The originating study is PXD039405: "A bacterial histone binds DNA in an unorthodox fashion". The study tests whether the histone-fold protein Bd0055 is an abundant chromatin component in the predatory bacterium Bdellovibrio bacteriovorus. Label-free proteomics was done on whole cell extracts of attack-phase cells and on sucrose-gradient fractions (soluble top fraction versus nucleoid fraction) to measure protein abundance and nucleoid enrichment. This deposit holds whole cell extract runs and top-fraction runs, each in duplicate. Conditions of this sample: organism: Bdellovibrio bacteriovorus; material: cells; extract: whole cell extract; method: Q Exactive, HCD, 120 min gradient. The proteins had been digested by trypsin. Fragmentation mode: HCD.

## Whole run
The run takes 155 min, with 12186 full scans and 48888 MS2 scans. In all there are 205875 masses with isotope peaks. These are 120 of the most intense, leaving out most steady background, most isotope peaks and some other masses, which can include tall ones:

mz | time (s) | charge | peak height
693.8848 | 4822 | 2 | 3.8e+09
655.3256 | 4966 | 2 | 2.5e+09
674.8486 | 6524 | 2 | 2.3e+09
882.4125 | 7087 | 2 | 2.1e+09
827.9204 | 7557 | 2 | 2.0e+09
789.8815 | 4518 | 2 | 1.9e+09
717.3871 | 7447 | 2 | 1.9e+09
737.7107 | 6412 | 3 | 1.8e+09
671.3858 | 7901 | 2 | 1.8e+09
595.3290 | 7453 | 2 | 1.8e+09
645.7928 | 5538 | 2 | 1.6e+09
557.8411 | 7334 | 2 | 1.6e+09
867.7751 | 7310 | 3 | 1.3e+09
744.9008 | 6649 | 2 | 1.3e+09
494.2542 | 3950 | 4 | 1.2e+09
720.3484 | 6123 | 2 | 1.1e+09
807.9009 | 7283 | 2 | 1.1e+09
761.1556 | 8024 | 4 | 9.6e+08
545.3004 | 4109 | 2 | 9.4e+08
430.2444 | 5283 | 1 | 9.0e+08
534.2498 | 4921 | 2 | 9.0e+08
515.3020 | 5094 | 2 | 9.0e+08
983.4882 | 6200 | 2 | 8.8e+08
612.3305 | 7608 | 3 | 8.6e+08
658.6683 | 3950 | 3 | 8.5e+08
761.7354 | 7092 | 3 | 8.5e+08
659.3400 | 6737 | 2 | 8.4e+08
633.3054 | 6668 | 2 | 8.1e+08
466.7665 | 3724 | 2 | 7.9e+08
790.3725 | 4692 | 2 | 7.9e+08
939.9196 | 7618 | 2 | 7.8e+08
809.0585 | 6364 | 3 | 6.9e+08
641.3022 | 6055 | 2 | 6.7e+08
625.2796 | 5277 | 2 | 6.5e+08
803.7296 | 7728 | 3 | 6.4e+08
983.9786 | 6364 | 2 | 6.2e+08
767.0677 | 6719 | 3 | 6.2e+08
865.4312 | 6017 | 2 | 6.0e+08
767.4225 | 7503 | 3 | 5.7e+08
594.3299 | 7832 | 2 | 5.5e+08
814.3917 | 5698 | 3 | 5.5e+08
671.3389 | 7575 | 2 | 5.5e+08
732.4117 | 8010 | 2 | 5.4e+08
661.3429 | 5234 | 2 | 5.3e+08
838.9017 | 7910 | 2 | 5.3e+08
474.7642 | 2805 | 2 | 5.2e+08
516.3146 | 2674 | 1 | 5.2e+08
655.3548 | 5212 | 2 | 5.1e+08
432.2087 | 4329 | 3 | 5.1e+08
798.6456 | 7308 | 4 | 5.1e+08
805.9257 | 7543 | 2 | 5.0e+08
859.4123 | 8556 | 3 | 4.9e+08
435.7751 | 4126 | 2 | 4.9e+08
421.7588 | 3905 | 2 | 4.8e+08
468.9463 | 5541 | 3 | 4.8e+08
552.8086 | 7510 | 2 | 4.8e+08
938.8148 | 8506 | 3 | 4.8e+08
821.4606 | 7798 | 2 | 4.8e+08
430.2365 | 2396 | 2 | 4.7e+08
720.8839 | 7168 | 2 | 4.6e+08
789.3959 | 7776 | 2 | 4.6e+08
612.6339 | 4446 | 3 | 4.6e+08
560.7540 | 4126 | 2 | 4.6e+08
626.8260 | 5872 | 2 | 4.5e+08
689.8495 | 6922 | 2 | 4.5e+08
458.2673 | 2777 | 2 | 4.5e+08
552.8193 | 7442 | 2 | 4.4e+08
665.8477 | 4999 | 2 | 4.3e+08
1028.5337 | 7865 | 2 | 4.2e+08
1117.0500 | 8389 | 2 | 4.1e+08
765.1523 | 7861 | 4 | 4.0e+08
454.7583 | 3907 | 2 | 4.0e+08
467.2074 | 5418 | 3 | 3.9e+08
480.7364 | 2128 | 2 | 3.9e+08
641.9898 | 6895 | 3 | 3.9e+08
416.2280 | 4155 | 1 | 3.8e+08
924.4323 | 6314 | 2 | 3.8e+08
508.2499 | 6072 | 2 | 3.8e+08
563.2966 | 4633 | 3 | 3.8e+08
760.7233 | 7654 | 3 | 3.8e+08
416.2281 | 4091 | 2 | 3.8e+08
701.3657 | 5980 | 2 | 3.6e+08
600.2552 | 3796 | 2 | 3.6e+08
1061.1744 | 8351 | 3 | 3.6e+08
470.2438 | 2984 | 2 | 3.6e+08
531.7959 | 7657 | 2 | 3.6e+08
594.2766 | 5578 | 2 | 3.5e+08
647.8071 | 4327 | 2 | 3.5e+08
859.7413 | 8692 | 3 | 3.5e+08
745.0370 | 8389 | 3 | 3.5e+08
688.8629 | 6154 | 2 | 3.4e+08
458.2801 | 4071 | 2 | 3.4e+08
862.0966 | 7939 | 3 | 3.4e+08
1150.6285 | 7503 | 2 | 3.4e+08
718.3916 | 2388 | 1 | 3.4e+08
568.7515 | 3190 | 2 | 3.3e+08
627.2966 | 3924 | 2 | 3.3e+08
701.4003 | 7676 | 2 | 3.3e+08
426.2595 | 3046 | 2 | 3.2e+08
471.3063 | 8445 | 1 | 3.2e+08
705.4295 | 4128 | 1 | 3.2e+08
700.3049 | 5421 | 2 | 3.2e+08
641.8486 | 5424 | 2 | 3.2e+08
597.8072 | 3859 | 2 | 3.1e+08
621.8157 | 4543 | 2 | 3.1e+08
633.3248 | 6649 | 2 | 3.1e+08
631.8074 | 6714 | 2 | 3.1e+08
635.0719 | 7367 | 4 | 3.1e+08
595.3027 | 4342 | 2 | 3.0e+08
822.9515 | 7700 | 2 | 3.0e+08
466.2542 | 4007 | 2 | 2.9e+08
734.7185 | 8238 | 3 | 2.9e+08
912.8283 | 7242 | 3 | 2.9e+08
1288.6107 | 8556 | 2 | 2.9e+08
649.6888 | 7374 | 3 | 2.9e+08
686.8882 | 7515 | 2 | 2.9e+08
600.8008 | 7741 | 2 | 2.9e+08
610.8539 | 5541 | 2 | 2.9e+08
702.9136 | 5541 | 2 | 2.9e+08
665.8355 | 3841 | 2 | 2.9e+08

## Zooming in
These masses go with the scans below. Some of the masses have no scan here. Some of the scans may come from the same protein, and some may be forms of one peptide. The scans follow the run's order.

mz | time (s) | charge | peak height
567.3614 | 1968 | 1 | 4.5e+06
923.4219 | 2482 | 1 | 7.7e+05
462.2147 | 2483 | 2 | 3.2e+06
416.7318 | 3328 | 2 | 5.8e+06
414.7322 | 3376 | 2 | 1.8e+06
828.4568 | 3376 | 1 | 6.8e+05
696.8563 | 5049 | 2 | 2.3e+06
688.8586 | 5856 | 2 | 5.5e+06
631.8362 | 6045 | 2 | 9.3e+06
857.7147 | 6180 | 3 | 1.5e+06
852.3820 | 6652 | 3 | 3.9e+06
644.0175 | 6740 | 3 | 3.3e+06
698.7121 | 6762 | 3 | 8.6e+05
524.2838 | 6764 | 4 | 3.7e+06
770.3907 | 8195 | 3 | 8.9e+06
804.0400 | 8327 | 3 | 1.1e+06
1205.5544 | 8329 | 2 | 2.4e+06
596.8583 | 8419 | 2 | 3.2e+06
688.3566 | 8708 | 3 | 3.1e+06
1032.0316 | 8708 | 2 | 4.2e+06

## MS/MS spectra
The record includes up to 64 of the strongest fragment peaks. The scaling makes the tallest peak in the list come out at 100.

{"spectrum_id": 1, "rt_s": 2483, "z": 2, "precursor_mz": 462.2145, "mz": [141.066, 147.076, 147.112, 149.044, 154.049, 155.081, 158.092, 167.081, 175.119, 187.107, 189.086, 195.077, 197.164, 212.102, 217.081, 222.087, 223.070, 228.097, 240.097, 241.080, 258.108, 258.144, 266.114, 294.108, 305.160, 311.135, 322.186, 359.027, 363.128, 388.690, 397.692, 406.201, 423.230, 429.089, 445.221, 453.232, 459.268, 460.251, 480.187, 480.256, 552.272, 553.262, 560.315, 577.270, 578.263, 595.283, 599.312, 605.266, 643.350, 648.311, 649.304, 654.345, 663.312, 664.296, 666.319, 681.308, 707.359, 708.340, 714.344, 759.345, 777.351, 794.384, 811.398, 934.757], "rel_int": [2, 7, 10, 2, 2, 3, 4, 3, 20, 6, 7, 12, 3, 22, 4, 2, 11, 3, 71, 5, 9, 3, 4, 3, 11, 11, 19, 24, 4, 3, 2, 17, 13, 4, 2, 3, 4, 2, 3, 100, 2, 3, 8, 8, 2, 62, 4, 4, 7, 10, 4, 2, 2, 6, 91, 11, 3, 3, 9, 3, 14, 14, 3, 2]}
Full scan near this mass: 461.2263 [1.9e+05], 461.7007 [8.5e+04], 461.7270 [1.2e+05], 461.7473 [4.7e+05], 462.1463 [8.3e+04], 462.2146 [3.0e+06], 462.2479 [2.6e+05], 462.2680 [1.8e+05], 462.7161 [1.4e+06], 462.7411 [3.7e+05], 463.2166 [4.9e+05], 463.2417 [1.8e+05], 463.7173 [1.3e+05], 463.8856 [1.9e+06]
Candidate sequences:
  EQADGTFR [99%]
Source protein: protein-glutamate O-methyltransferase (cheR, Q6MJE8)
Marked peaks:
| m/z | ion |
|---|---|
| 158.092 | y1-17 |
| 175.119 | y1 |
| 240.097 | b2-18 |
| 241.080 | b2-17 |
| 258.108 | b2 |
| 305.160 | y2-17 |
| 311.135 | b3-18 |
| 322.186 | y2 |
| 388.690 | y7-18^2 |
| 397.692 | y7^2 |
| 423.230 | y3 |
| 480.256 | y4 |
| 577.270 | y5-18 |
| 595.283 | y5 |
| 648.311 | y6-18 |
| 666.319 | y6 |
| 777.351 | y7-17 |
| 794.384 | y7 |

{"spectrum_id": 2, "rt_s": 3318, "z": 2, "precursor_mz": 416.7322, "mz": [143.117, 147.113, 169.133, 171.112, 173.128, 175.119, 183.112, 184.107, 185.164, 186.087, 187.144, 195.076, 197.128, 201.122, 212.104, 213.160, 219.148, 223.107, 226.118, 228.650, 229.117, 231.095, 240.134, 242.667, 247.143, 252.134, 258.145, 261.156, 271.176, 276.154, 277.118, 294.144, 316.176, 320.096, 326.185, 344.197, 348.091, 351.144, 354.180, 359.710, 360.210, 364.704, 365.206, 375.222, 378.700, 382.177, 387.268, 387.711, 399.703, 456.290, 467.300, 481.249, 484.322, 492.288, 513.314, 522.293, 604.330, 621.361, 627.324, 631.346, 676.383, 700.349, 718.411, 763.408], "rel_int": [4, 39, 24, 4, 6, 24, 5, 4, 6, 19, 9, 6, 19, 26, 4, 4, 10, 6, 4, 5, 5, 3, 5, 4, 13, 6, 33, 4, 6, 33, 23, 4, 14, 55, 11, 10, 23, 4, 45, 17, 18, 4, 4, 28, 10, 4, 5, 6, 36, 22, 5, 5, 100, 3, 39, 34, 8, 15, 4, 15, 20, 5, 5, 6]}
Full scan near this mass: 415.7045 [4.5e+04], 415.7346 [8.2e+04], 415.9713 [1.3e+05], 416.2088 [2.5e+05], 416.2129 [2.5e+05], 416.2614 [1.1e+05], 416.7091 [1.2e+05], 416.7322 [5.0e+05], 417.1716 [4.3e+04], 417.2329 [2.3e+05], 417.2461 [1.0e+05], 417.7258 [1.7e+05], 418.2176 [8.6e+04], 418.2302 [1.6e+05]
Candidate sequences:
  NPVFVEK [99%]
Source protein: protein-glutamate O-methyltransferase (cheR, Q6MJE8)
Marked peaks:
| m/z | ion |
|---|---|
| 147.113 | y1 |
| 184.107 | a2 |
| 195.076 | b2-17 |
| 212.104 | b2 |
| 258.145 | y2-18 |
| 276.154 | y2 |
| 294.144 | b3-17 |
| 344.197 | int. PVF |
| 359.710 | y6^2 |
| 375.222 | y3 |
| 522.293 | y4 |
| 604.330 | y5-17 |
| 621.361 | y5 |
| 718.411 | y6 |

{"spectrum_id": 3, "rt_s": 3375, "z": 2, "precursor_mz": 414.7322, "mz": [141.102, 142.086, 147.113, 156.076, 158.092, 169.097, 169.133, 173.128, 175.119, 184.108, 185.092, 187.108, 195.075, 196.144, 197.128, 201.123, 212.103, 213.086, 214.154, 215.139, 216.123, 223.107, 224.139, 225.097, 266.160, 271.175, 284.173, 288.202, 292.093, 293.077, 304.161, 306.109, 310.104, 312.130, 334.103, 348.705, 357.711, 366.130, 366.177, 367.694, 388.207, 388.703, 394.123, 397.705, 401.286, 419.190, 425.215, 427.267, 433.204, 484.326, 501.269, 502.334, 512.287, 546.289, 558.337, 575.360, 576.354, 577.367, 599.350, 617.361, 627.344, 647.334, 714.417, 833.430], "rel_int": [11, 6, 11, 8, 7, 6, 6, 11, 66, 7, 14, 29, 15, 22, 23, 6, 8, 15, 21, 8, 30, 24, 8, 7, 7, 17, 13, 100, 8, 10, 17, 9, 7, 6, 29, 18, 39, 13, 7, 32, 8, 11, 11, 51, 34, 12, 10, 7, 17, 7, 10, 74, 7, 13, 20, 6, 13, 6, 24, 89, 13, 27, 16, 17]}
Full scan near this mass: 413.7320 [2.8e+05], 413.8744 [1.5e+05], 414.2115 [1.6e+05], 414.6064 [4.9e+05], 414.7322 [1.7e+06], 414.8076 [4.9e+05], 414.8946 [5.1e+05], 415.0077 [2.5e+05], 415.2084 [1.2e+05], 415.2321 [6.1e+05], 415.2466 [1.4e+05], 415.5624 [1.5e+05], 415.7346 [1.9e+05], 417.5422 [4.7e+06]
Candidate sequences:
  NPDTILR [99%]
Source protein: protein-glutamate O-methyltransferase (cheR, Q6MJE8)
Marked peaks:
| m/z | ion |
|---|---|
| 158.092 | y1-17 |
| 175.119 | y1 |
| 184.108 | a2 |
| 185.092 | int. PD-28 |
| 195.075 | b2-17 |
| 197.128 | int. TI-18 |
| 212.103 | b2 |
| 213.086 | int. PD |
| 215.139 | int. TI |
| 271.175 | y2-17 |
| 288.202 | y2 |
| 310.104 | b3-17 |
| 348.705 | y6-18^2 |
| 357.711 | y6^2 |
| 401.286 | y3 |
| 484.326 | y4-18 |
| 502.334 | y4 |
| 599.350 | y5-18 |
| 617.361 | y5 |
| 714.417 | y6 |

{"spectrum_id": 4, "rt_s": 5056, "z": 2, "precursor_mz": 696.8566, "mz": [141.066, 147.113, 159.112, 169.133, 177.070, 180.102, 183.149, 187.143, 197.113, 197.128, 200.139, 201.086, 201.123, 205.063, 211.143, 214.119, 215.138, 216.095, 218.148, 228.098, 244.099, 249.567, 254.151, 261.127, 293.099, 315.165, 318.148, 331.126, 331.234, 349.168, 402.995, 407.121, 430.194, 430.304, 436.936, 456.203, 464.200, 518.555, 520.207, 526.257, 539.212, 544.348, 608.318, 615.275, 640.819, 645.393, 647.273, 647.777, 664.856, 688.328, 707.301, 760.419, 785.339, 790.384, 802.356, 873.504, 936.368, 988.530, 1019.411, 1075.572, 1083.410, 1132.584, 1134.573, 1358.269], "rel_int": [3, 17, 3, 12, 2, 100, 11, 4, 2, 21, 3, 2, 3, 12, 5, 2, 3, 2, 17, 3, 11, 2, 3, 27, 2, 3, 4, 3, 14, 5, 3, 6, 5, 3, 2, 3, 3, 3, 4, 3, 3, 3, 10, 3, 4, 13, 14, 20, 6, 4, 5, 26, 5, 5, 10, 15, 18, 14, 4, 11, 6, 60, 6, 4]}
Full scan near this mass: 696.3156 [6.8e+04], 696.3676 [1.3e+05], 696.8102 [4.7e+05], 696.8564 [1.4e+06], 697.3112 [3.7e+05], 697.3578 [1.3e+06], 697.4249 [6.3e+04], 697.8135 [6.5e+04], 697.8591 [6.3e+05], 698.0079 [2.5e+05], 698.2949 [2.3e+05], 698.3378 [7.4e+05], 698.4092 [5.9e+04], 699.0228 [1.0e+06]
Candidate sequences:
  IM[Oxidation]GSDIDTNVLAK [99%]
Source protein: protein-glutamate O-methyltransferase (cheR, Q6MJE8)
Marked peaks:
| m/z | ion |
|---|---|
| 147.113 | y1 |
| 197.128 | b2-64 |
| 200.139 | y2-18 |
| 201.123 | y2-17 |
| 218.148 | y2 |
| 254.151 | b3-64 |
| 261.127 | b2 |
| 315.165 | int. TNV |
| 318.148 | b3 |
| 331.126 | int. DTN |
| 331.234 | y3 |
| 407.121 | int. M[Oxidation]GSD |
| 430.194 | int. DTNV |
| 430.304 | y4 |
| 520.207 | b5 |
| 544.348 | y5 |
| 615.275 | b6-18 |
| 645.393 | y6 |
| 664.856 | p-64^2 |
| 760.419 | y7 |
| 873.504 | y8 |
| 988.530 | y9 |
| 1075.572 | y10 |
| 1132.584 | y11 |

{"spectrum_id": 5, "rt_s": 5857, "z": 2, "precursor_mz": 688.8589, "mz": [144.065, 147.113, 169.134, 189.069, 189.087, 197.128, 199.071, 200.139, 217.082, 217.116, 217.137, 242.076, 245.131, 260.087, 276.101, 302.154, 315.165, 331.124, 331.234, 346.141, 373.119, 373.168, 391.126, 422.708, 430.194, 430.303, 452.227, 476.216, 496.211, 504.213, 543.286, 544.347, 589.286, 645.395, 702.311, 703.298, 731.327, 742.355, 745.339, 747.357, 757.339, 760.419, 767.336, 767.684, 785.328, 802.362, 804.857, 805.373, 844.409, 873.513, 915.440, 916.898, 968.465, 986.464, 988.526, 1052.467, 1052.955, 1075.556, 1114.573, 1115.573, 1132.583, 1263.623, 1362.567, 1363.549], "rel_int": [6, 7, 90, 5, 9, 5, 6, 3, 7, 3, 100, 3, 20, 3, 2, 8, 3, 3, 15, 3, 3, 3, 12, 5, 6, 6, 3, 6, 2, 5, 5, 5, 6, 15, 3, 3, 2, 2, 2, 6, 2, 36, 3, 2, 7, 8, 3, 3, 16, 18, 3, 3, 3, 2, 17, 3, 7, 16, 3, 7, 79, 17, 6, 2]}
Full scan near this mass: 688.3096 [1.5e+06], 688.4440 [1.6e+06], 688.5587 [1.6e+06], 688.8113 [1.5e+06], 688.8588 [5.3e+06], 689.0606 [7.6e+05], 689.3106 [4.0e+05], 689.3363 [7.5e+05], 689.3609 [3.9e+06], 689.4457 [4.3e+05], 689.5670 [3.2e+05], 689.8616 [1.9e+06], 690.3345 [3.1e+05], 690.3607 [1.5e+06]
Relative to scan 4, this peptide measures about 16.00 Da lighter. Shared peaks include that scan's y4, y5, y6, y7, y8, y9, y10 and y11. Moved by the same mass: that scan's b2 to 245.131, b3 to 302.154, b5 to 504.213.
Candidate sequences:
  IMGSDIDTNVLAK [99%]
Source protein: protein-glutamate O-methyltransferase (cheR, Q6MJE8)
Marked peaks:
| m/z | ion |
|---|---|
| 147.113 | y1 |
| 189.069 | int. MG |
| 189.087 | int. DT-28 |
| 199.071 | int. DT-18 |
| 200.139 | y2-18 |
| 217.082 | int. DT |
| 217.137 | a2 |
| 242.076 | int. GSD-18 |
| 245.131 | b2 |
| 260.087 | int. GSD |
| 276.101 | int. MGS |
| 302.154 | b3 |
| 315.165 | int. TNV |
| 331.124 | int. DTN |
| 331.234 | y3 |
| 391.126 | int. MGSD |
| 430.194 | int. DTNV |
| 430.303 | y4 |
| 476.216 | a5 |
| 504.213 | b5 |
| 544.347 | y5 |
| 645.395 | y6 |
| 760.419 | y7 |
| 873.513 | y8 |
| 988.526 | y9 |
| 1075.556 | y10 |
| 1114.573 | y11-18 |
| 1132.583 | y11 |
| 1263.623 | y12 |

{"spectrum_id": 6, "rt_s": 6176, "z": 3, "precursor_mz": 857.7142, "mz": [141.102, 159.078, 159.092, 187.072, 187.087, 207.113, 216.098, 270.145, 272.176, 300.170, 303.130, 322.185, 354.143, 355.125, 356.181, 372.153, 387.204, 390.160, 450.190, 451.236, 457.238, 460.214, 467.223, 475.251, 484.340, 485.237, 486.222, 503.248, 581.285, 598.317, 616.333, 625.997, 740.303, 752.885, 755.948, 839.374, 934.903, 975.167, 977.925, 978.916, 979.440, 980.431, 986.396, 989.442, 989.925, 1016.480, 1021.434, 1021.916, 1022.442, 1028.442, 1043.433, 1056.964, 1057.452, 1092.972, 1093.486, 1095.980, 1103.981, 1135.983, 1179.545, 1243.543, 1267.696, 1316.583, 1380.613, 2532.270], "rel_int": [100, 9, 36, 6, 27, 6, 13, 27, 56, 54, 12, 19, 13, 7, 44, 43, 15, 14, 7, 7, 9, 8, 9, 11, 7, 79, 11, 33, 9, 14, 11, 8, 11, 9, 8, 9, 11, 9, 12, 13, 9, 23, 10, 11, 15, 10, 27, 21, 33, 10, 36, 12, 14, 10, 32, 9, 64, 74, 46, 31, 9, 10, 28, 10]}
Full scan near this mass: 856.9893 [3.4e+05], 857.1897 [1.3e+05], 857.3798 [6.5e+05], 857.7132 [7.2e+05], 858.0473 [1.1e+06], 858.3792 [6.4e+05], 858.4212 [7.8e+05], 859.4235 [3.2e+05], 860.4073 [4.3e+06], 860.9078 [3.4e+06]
Candidate sequences:
  IWSAASSTGEEAHSLGM[Oxidation]VC[Carbamidomethyl]EEFR with an M+1 precursor [99%]
Source protein: protein-glutamate O-methyltransferase (cheR, Q6MJE8)
Marked peaks:
| m/z | ion |
|---|---|
| 159.092 | immonium W |
| 272.176 | a2 |
| 300.170 | b2 |
| 322.185 | y2 |
| 387.204 | b3 |
| 451.236 | y3 |
| 740.303 | y5 |
| 839.374 | y6 |
| 977.925 | y17^2 |
| 986.396 | y7 |
| 1021.434 | y18^2 |
| 1043.433 | y8 |
| 1056.964 | y19^2 |
| 1135.983 | y21^2 |
| 1179.545 | y10-64 |
| 1243.543 | y10 |
| 1380.613 | y11 |

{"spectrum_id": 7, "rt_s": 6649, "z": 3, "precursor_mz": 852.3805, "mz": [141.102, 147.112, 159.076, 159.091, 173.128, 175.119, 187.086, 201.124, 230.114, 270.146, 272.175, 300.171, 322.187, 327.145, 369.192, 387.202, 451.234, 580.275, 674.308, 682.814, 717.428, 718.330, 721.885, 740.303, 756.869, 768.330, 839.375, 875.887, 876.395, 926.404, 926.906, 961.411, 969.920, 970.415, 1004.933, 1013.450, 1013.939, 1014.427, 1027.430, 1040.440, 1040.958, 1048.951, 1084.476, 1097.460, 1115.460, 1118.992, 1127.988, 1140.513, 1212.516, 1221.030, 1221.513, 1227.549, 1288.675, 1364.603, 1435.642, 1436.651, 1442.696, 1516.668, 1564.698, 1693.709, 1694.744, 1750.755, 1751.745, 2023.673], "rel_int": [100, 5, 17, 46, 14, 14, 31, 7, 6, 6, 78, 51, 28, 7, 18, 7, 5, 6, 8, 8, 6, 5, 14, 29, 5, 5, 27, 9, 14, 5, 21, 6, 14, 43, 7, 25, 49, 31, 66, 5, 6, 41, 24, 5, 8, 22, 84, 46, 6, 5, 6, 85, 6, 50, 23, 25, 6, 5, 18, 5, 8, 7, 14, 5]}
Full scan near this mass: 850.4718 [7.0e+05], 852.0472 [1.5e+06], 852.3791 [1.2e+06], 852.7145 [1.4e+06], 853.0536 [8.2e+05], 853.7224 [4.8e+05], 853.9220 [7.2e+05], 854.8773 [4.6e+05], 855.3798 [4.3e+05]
Candidate sequences:
  IWSAASSTGEEAHSLGMVC[Carbamidomethyl]EEFR with an M+1 precursor [99%]
Source protein: protein-glutamate O-methyltransferase (cheR, Q6MJE8)
Marked peaks:
| m/z | ion |
|---|---|
| 159.076 | int. SA |
| 159.091 | immonium W |
| 173.128 | int. SL-28 |
| 175.119 | y1 |
| 201.124 | int. SL |
| 230.114 | int. SAA |
| 272.175 | a2 |
| 300.171 | b2 |
| 322.187 | y2 |
| 369.192 | b3-18 |
| 387.202 | b3 |
| 451.234 | y3 |
| 580.275 | y4 |
| 682.814 | y11^2 |
| 718.330 | y12^2 |
| 740.303 | y5 |
| 839.375 | y6 |
| 875.887 | y15^2 |
| 876.395 | y15^2 iso1 |
| 926.404 | y16^2 |
| 926.906 | y16^2 iso1 |
| 961.411 | y17-17^2 |
| 969.920 | y17^2 |
| 970.415 | y7 |
| 1004.933 | y18-17^2 |
| 1013.450 | y18^2 |
| 1027.430 | y8 |
| 1040.440 | y19-17^2 |
| 1048.951 | y19^2 |
| 1084.476 | y20^2 |
| 1118.992 | y21-18^2 |
| 1127.988 | y21^2 |
| 1140.513 | y9 |
| 1212.516 | y22-17^2 |
| 1221.030 | y22^2 |
| 1227.549 | y10 |
| 1364.603 | y11 |
| 1435.642 | y12 |
| 1436.651 | y12 iso1 |
| 1564.698 | y13 |
| 1693.709 | y14 |
| 1750.755 | y15 |
| 1751.745 | y15 iso1 |

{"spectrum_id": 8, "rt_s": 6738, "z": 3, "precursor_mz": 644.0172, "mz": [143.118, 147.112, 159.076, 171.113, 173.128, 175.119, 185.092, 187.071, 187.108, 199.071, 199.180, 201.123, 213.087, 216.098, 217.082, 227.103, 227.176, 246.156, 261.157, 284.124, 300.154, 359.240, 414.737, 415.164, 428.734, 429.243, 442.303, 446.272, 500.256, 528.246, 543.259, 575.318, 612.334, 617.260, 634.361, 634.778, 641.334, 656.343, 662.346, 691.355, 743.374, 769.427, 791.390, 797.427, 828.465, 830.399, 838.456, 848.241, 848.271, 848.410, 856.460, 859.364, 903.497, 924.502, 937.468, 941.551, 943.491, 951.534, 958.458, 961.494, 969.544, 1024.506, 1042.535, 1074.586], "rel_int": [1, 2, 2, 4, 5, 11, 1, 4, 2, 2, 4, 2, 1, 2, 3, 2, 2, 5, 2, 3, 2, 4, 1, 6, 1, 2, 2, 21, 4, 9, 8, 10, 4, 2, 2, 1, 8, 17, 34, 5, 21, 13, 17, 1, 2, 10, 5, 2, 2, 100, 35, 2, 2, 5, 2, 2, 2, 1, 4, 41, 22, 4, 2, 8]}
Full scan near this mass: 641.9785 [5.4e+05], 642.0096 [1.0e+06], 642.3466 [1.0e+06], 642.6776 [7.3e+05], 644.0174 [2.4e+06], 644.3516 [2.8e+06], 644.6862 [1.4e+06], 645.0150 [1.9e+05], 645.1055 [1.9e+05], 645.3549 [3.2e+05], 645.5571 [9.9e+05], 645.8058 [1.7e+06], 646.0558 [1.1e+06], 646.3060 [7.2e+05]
Candidate sequences:
  SLKPEGMLILGESESLAR [99%]
Source protein: protein-glutamate O-methyltransferase (cheR, Q6MJE8)
Marked peaks:
| m/z | ion |
|---|---|
| 143.118 | int. LG-28 |
| 159.076 | int. EG-28 |
| 171.113 | int. LG |
| 173.128 | a2 |
| 175.119 | y1 |
| 187.071 | int. EG |
| 199.071 | int. ES-18 |
| 199.180 | int. LI-28 |
| 201.123 | b2 |
| 217.082 | int. ES |
| 227.103 | int. PE |
| 227.176 | int. LI |
| 246.156 | y2 |
| 284.124 | int. PEG |
| 300.154 | int. LGE |
| 359.240 | y3 |
| 415.164 | int. PEGM |
| 428.734 | b8^2 |
| 429.243 | y4-17 |
| 446.272 | y4 |
| 528.246 | int. PEGML |
| 575.318 | y5 |
| 612.334 | b6 |
| 641.334 | int. PEGMLI |
| 662.346 | y6 |
| 743.374 | b7 |
| 791.390 | y7 |
| 828.465 | a8 |
| 830.399 | y8-18 |
| 838.456 | b8-18 |
| 848.410 | y8 |
| 856.460 | b8 |
| 941.551 | a9 |
| 943.491 | y9-18 |
| 951.534 | b9-18 |
| 961.494 | y9 |
| 969.544 | b9 |
| 1074.586 | y10 |

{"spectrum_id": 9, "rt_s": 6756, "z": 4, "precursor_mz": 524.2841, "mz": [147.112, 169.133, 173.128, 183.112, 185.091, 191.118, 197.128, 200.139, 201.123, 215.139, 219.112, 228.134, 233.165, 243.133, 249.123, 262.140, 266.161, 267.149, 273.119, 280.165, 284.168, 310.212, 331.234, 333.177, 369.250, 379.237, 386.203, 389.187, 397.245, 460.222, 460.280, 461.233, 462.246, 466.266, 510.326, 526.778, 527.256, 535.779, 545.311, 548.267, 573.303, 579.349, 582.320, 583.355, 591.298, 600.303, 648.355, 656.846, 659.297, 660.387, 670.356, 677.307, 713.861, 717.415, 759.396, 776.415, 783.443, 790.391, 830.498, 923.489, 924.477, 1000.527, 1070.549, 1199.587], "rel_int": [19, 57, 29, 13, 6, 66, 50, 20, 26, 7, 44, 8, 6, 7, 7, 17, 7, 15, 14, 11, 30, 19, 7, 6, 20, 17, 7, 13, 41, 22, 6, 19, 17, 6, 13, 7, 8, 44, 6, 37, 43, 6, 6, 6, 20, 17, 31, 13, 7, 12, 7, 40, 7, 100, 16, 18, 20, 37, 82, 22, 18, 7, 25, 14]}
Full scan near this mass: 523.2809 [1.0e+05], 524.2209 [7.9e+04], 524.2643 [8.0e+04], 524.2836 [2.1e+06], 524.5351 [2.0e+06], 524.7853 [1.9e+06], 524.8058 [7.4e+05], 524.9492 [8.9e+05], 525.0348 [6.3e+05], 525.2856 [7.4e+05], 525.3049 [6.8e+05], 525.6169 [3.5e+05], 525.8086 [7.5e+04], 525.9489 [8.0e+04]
Candidate sequences:
  ISPVISANLEFFQHNLHK [99%]
Source protein: protein-glutamate O-methyltransferase (cheR, Q6MJE8)
Marked peaks:
| m/z | ion |
|---|---|
| 147.112 | y1 |
| 173.128 | a2 |
| 183.112 | b2-18 |
| 201.123 | b2 |
| 266.161 | y2-18 |
| 267.149 | y2-17 |
| 273.119 | int. SAN |
| 280.165 | b3-18 |
| 284.168 | y2 |
| 310.212 | int. PVI |
| 369.250 | a4 |
| 379.237 | b4-18 |
| 386.203 | int. ISAN |
| 397.245 | b4 |
| 462.246 | y7^2 |
| 510.326 | b5 |
| 535.779 | y8^2 |
| 579.349 | b6-18 |
| 582.320 | int. PVISAN |
| 591.298 | y9-18^2 |
| 600.303 | y9^2 |
| 648.355 | y5 |
| 656.846 | y10^2 |
| 713.861 | y11^2 |
| 759.396 | y6-17 |
| 776.415 | y6 |
| 923.489 | y7 |
| 1070.549 | y8 |
| 1199.587 | y9 |
Probably co-isolated: AFLGSLEALK, charge 2, m/z 524.81; its peaks: b2 219.112, y3 331.234, y6 660.387, y7 717.415, y8 830.498

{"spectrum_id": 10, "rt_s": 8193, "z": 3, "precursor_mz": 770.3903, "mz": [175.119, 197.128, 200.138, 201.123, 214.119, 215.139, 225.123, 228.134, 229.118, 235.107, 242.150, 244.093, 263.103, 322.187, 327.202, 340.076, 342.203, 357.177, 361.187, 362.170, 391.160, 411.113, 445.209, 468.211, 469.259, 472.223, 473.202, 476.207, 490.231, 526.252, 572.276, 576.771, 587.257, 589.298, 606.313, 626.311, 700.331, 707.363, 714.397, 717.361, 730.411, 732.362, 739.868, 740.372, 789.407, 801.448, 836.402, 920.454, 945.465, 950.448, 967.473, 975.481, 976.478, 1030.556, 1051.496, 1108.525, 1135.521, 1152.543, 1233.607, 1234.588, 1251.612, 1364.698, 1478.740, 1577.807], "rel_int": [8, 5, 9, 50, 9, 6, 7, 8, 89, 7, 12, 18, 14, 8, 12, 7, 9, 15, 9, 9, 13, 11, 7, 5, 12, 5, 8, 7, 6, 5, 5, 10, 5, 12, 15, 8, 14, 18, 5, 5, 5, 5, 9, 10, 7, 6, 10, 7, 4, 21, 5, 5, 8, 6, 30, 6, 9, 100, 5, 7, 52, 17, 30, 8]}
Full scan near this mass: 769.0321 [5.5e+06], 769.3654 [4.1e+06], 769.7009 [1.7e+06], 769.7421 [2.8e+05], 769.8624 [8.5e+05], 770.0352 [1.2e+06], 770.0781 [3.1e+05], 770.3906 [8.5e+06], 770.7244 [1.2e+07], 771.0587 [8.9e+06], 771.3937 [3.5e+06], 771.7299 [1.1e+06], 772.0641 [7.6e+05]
Candidate sequences:
  VEIQDFVNLVTTNETHFFR [99%]
Source protein: protein-glutamate O-methyltransferase (cheR, Q6MJE8)
Marked peaks:
| m/z | ion |
|---|---|
| 175.119 | y1 |
| 200.138 | int. NL-28 |
| 201.123 | a2 |
| 214.119 | int. VN |
| 228.134 | int. NL |
| 229.118 | b2 |
| 235.107 | int. DF-28 |
| 242.150 | int. IQ |
| 244.093 | int. QD |
| 263.103 | int. DF |
| 322.187 | y2 |
| 327.202 | int. VNL |
| 342.203 | b3 |
| 357.177 | int. IQD |
| 361.187 | int. FVN |
| 362.170 | int. DFV |
| 391.160 | int. QDF |
| 469.259 | y3 |
| 490.231 | int. QDFV |
| 526.252 | y8^2 |
| 576.771 | y9^2 |
| 606.313 | y4 |
| 626.311 | y10^2 |
| 707.363 | y5 |
| 732.362 | b6 |
| 739.868 | y12^2 |
| 740.372 | y12^2 iso1 |
| 789.407 | y13^2 |
| 836.402 | y6 |
| 920.454 | y15^2 |
| 945.465 | b8 |
| 950.448 | y7 |
| 975.481 | y16-18^2 |
| 1051.496 | y8 |
| 1135.521 | y9-17 |
| 1152.543 | y9 |
| 1233.607 | y10-18 |
| 1234.588 | y10-17 |
| 1251.612 | y10 |
| 1364.698 | y11 |
| 1478.740 | y12 |
| 1577.807 | y13 |
Probably co-isolated: AIYFHSTFEADTQAIAELER, charge 3, m/z 771.38; its peaks: y6 730.411, y7 801.448, b8 967.473, y9 1030.556

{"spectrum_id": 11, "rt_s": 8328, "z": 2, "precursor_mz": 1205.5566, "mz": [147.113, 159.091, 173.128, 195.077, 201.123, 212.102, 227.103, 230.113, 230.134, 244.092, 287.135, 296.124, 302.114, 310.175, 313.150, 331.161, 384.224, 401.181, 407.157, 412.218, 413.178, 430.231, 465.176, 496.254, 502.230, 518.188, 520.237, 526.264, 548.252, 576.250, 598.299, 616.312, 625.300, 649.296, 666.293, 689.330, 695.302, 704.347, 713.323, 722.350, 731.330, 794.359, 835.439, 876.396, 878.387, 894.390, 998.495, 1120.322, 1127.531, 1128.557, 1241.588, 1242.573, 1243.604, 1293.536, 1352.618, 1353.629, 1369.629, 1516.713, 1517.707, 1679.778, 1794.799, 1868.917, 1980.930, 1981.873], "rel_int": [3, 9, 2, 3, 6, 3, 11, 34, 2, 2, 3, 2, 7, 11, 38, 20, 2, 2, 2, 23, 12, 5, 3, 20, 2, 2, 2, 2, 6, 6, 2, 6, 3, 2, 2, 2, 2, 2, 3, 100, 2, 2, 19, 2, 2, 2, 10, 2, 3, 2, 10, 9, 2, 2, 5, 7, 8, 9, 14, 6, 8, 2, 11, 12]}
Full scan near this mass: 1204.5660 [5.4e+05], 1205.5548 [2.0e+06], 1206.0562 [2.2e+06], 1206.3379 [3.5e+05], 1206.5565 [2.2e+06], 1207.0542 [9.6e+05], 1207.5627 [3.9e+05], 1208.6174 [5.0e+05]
Candidate sequences:
  TQTVWDYFQNEYLPEWYK [99%]
Source protein: protein-glutamate O-methyltransferase (cheR, Q6MJE8)
Marked peaks:
| m/z | ion |
|---|---|
| 147.113 | y1 |
| 159.091 | immonium W |
| 173.128 | int. TV-28 |
| 201.123 | int. TV |
| 212.102 | b2-18 |
| 227.103 | int. PE |
| 230.113 | b2 |
| 244.092 | int. NE |
| 302.114 | int. WD |
| 310.175 | y2 |
| 313.150 | b3-18 |
| 331.161 | b3 |
| 401.181 | int. VWD |
| 407.157 | int. NEY |
| 412.218 | b4-18 |
| 430.231 | b4 |
| 465.176 | int. WDY |
| 496.254 | y3 |
| 502.230 | int. TVWD |
| 520.237 | int. NEYL |
| 526.264 | int. LPEW |
| 598.299 | b5-18 |
| 616.312 | b5 |
| 625.300 | y4 |
| 704.347 | y5-18 |
| 713.323 | b6-18 |
| 722.350 | y5 |
| 731.330 | b6 |
| 835.439 | y6 |
| 876.396 | b7-18 |
| 894.390 | b7 |
| 998.495 | y7 |
| 1127.531 | y8 |
| 1241.588 | y9 |
| 1352.618 | y10-17 |
| 1353.629 | y10-17 iso1 |
| 1369.629 | y10 |
| 1516.713 | y11 |
| 1517.707 | y11 iso1 |
| 1679.778 | y12 |
| 1794.799 | y13 |

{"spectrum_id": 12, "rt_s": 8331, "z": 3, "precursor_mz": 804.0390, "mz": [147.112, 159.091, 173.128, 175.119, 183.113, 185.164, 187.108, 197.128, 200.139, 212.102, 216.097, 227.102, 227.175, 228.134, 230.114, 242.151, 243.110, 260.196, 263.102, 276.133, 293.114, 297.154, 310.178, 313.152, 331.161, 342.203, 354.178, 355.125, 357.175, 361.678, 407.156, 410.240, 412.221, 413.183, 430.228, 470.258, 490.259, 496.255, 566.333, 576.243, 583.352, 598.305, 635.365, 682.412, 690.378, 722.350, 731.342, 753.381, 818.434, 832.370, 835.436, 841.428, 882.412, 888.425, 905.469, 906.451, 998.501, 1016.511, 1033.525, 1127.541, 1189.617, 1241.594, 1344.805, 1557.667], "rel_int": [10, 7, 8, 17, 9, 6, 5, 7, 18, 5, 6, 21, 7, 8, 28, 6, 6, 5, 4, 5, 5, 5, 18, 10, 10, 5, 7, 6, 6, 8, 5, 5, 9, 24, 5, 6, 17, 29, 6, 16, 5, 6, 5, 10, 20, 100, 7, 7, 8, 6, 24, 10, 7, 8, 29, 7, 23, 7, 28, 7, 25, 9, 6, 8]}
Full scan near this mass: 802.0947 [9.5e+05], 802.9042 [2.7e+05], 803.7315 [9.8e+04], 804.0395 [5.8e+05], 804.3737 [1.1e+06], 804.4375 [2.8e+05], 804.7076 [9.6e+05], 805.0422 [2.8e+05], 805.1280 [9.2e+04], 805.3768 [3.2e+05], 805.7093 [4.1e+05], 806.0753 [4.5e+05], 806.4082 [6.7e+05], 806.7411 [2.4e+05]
The same neutral mass as scan 11, in a different charge state and at about the same time. Shared peaks include that scan's y1, y2, y3, y5, y6, y7, y8 and y9.
Candidate sequences:
  TQTVWDYFQNEYLPEWYK [99%]
Source protein: protein-glutamate O-methyltransferase (cheR, Q6MJE8)
Marked peaks:
| m/z | ion |
|---|---|
| 147.112 | y1 |
| 159.091 | immonium W |
| 212.102 | b2-18 |
| 227.102 | int. PE |
| 230.114 | b2 |
| 243.110 | int. QN |
| 276.133 | int. FQ |
| 293.114 | int. EY |
| 310.178 | y2 |
| 313.152 | y4^2 |
| 331.161 | b3 |
| 361.678 | y5^2 |
| 407.156 | int. NEY |
| 412.221 | b4-18 |
| 413.183 | int. PEW |
| 430.228 | b4 |
| 496.255 | y3 |
| 576.243 | int. PEWY |
| 598.305 | b5-18 |
| 722.350 | y5 |
| 731.342 | b6 |
| 835.436 | y6 |
| 998.501 | y7 |
| 1127.541 | y8 |
| 1241.594 | y9 |
| 1557.667 | b12-18 |

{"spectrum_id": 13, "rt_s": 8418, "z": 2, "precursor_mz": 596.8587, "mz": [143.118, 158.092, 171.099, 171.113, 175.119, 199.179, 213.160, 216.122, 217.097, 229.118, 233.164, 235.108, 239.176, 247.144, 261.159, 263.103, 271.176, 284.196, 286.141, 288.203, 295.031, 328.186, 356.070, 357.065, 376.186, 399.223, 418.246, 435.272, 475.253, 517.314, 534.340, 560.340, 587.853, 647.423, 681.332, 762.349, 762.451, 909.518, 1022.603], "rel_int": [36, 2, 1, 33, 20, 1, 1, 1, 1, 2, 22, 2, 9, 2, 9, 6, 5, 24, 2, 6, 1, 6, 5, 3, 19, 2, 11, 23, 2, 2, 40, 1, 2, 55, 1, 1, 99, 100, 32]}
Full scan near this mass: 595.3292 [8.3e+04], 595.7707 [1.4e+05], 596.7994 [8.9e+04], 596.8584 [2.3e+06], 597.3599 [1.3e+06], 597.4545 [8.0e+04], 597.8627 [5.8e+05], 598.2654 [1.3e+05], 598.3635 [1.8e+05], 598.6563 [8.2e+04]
Candidate sequences:
  GLLFDIVFLR [99%]
Source protein: protein-glutamate O-methyltransferase (cheR, Q6MJE8)
Marked peaks:
| m/z | ion |
|---|---|
| 143.118 | a2 |
| 158.092 | y1-17 |
| 171.113 | b2 |
| 175.119 | y1 |
| 213.160 | int. IV |
| 229.118 | int. DI |
| 233.164 | int. LF-28 |
| 235.108 | int. FD-28 |
| 247.144 | int. VF |
| 261.159 | int. LF |
| 263.103 | int. FD |
| 271.176 | y2-17 |
| 284.196 | b3 |
| 288.203 | y2 |
| 328.186 | int. DIV |
| 376.186 | int. LFD |
| 418.246 | y3-17 |
| 435.272 | y3 |
| 475.253 | int. FDIV |
| 517.314 | y4-17 |
| 534.340 | y4 |
| 587.853 | p-18^2 |
| 647.423 | y5 |
| 762.451 | y6 |
| 909.518 | y7 |
| 1022.603 | y8 |

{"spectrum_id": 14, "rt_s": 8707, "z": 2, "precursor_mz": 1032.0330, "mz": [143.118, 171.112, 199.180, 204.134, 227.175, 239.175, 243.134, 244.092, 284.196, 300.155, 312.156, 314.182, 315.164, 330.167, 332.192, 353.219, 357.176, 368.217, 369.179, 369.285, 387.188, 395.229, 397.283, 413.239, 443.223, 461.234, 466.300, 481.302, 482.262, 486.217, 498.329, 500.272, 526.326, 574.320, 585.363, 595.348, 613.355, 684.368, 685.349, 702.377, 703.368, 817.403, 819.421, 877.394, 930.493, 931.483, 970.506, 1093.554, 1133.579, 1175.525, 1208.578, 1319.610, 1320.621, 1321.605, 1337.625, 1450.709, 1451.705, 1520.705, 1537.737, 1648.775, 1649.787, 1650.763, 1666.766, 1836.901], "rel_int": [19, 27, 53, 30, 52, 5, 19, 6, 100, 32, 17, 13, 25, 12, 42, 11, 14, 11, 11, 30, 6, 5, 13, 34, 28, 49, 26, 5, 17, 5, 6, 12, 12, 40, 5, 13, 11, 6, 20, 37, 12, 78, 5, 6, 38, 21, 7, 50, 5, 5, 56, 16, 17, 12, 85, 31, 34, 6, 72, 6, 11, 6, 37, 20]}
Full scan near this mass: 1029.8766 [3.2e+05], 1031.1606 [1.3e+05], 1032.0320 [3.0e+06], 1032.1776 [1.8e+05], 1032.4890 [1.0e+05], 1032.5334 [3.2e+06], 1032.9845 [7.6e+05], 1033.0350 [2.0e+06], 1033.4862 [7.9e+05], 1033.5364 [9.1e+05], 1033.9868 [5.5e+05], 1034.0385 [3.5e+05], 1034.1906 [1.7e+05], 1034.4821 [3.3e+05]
Candidate sequences:
  LLGLESLEDYIDQLEQGK [99%]
Source protein: protein-glutamate O-methyltransferase (cheR, Q6MJE8)
Marked peaks:
| m/z | ion |
|---|---|
| 143.118 | int. LG-28 |
| 171.112 | int. LG |
| 199.180 | a2 |
| 204.134 | y2 |
| 227.175 | b2 |
| 243.134 | int. LE |
| 244.092 | int. DQ |
| 284.196 | b3 |
| 300.155 | int. GLE |
| 312.156 | int. LES-18 |
| 314.182 | y3-18 |
| 315.164 | y3-17 |
| 330.167 | int. LES |
| 332.192 | y3 |
| 357.176 | int. IDQ |
| 369.285 | a4 |
| 387.188 | int. GLES |
| 397.283 | b4 |
| 413.239 | int. LGLE |
| 443.223 | y4-18 |
| 461.234 | y4 |
| 486.217 | int. DQLE |
| 498.329 | a5 |
| 526.326 | b5 |
| 574.320 | y5 |
| 585.363 | a6 |
| 595.348 | b6-18 |
| 613.355 | b6 |
| 684.368 | y6-18 |
| 685.349 | y6-17 |
| 702.377 | y6 |
| 817.403 | y7 |
| 930.493 | y8 |
| 970.506 | b9 |
| 1093.554 | y9 |
| 1133.579 | b10 |
| 1208.578 | y10 |
| 1319.610 | y11-18 |
| 1320.621 | y11-18 iso1 |
| 1337.625 | y11 |
| 1450.709 | y12 |
| 1451.705 | y12 iso1 |
| 1520.705 | y13-17 |
| 1537.737 | y13 |
| 1648.775 | y14-18 |
| 1666.766 | y14 |
| 1836.901 | y16 |

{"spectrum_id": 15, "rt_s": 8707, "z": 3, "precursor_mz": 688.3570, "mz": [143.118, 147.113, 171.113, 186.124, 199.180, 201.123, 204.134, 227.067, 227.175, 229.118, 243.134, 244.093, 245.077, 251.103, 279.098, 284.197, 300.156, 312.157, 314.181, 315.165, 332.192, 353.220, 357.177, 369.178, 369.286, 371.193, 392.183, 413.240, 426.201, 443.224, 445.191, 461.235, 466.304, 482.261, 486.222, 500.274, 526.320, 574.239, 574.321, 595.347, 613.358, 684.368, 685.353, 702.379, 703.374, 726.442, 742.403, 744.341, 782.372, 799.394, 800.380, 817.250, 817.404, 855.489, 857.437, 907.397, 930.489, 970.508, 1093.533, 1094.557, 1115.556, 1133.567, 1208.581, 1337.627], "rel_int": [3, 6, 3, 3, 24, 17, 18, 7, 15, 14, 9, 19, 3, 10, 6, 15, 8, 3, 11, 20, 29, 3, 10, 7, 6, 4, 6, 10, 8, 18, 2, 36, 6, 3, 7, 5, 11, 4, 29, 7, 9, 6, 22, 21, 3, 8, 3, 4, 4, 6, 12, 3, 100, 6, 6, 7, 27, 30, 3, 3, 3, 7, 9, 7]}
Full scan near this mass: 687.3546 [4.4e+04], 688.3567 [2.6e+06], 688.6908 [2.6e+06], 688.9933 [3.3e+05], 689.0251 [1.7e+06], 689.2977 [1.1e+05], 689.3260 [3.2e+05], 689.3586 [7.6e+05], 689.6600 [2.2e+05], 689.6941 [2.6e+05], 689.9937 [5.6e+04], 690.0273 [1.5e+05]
Same neutral mass as scan 14, at another charge and at about the same time. The peaks in common include that scan's y3, y4, y5, y6, y7, y8, y10 and y11.
Candidate sequences:
  LLGLESLEDYIDQLEQGK [99%]
Source protein: protein-glutamate O-methyltransferase (cheR, Q6MJE8)
Marked peaks:
| m/z | ion |
|---|---|
| 143.118 | int. LG-28 |
| 147.113 | y1 |
| 171.113 | int. LG |
| 186.124 | y2-18 |
| 199.180 | a2 |
| 201.123 | int. SL |
| 204.134 | y2 |
| 227.067 | int. ED-18 |
| 227.175 | b2 |
| 229.118 | int. ID |
| 243.134 | int. LE |
| 244.093 | int. DQ |
| 245.077 | int. ED |
| 251.103 | int. DY-28 |
| 279.098 | int. DY |
| 284.197 | b3 |
| 300.156 | int. GLE |
| 314.181 | y3-18 |
| 315.165 | y3-17 |
| 332.192 | y3 |
| 357.177 | int. IDQ |
| 371.193 | int. QLE |
| 392.183 | int. DYI |
| 413.240 | int. LGLE |
| 443.224 | y4-18 |
| 445.191 | int. SLED |
| 461.235 | y4 |
| 486.222 | int. DQLE |
| 526.320 | b5 |
| 574.321 | y5 |
| 595.347 | b6-18 |
| 613.358 | b6 |
| 684.368 | y6-18 |
| 685.353 | y6-17 |
| 702.379 | y6 |
| 726.442 | b7 |
| 799.394 | y7-18 |
| 800.380 | y7-17 |
| 817.404 | y7 |
| 855.489 | b8 |
| 930.489 | y8 |
| 970.508 | b9 |
| 1115.556 | b10-18 |
| 1133.567 | b10 |
| 1208.581 | y10 |
| 1337.627 | y11 |

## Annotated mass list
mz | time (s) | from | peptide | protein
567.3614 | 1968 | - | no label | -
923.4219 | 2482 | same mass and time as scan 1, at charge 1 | EQADGTFR | cheR
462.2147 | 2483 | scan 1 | EQADGTFR | cheR
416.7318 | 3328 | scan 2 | NPVFVEK | cheR
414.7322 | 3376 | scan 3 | NPDTILR | cheR
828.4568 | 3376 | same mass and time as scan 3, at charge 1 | NPDTILR | cheR
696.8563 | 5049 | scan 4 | IM[Oxidation]GSDIDTNVLAK | cheR
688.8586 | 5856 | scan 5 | IMGSDIDTNVLAK | cheR
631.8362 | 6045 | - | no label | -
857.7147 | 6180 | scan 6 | IWSAASSTGEEAHSLGM[Oxidation]VC[Carbamidomethyl]EEFR with an M+1 precursor | cheR
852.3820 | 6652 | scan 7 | IWSAASSTGEEAHSLGMVC[Carbamidomethyl]EEFR with an M+1 precursor | cheR
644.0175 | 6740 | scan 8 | SLKPEGMLILGESESLAR | cheR
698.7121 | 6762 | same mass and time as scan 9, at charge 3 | ISPVISANLEFFQHNLHK | cheR
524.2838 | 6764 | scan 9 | ISPVISANLEFFQHNLHK | cheR
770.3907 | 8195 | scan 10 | VEIQDFVNLVTTNETHFFR | cheR
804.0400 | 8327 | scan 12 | TQTVWDYFQNEYLPEWYK | cheR
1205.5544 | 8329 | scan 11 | TQTVWDYFQNEYLPEWYK | cheR
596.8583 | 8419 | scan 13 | GLLFDIVFLR | cheR
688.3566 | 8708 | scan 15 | LLGLESLEDYIDQLEQGK | cheR
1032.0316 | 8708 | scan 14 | LLGLESLEDYIDQLEQGK | cheR

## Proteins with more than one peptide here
- Scans 1, 2, 3, 4, 5, 6, 7, 8, 9, 10, 11, 12, 13, 14 and 15: 11 peptides of protein-glutamate O-methyltransferase (cheR, Q6MJE8). These scans cover residues 46-100, 102-131, 141-153, 171-177, 181-206, 211-220 and 241-258 of its 274 residues.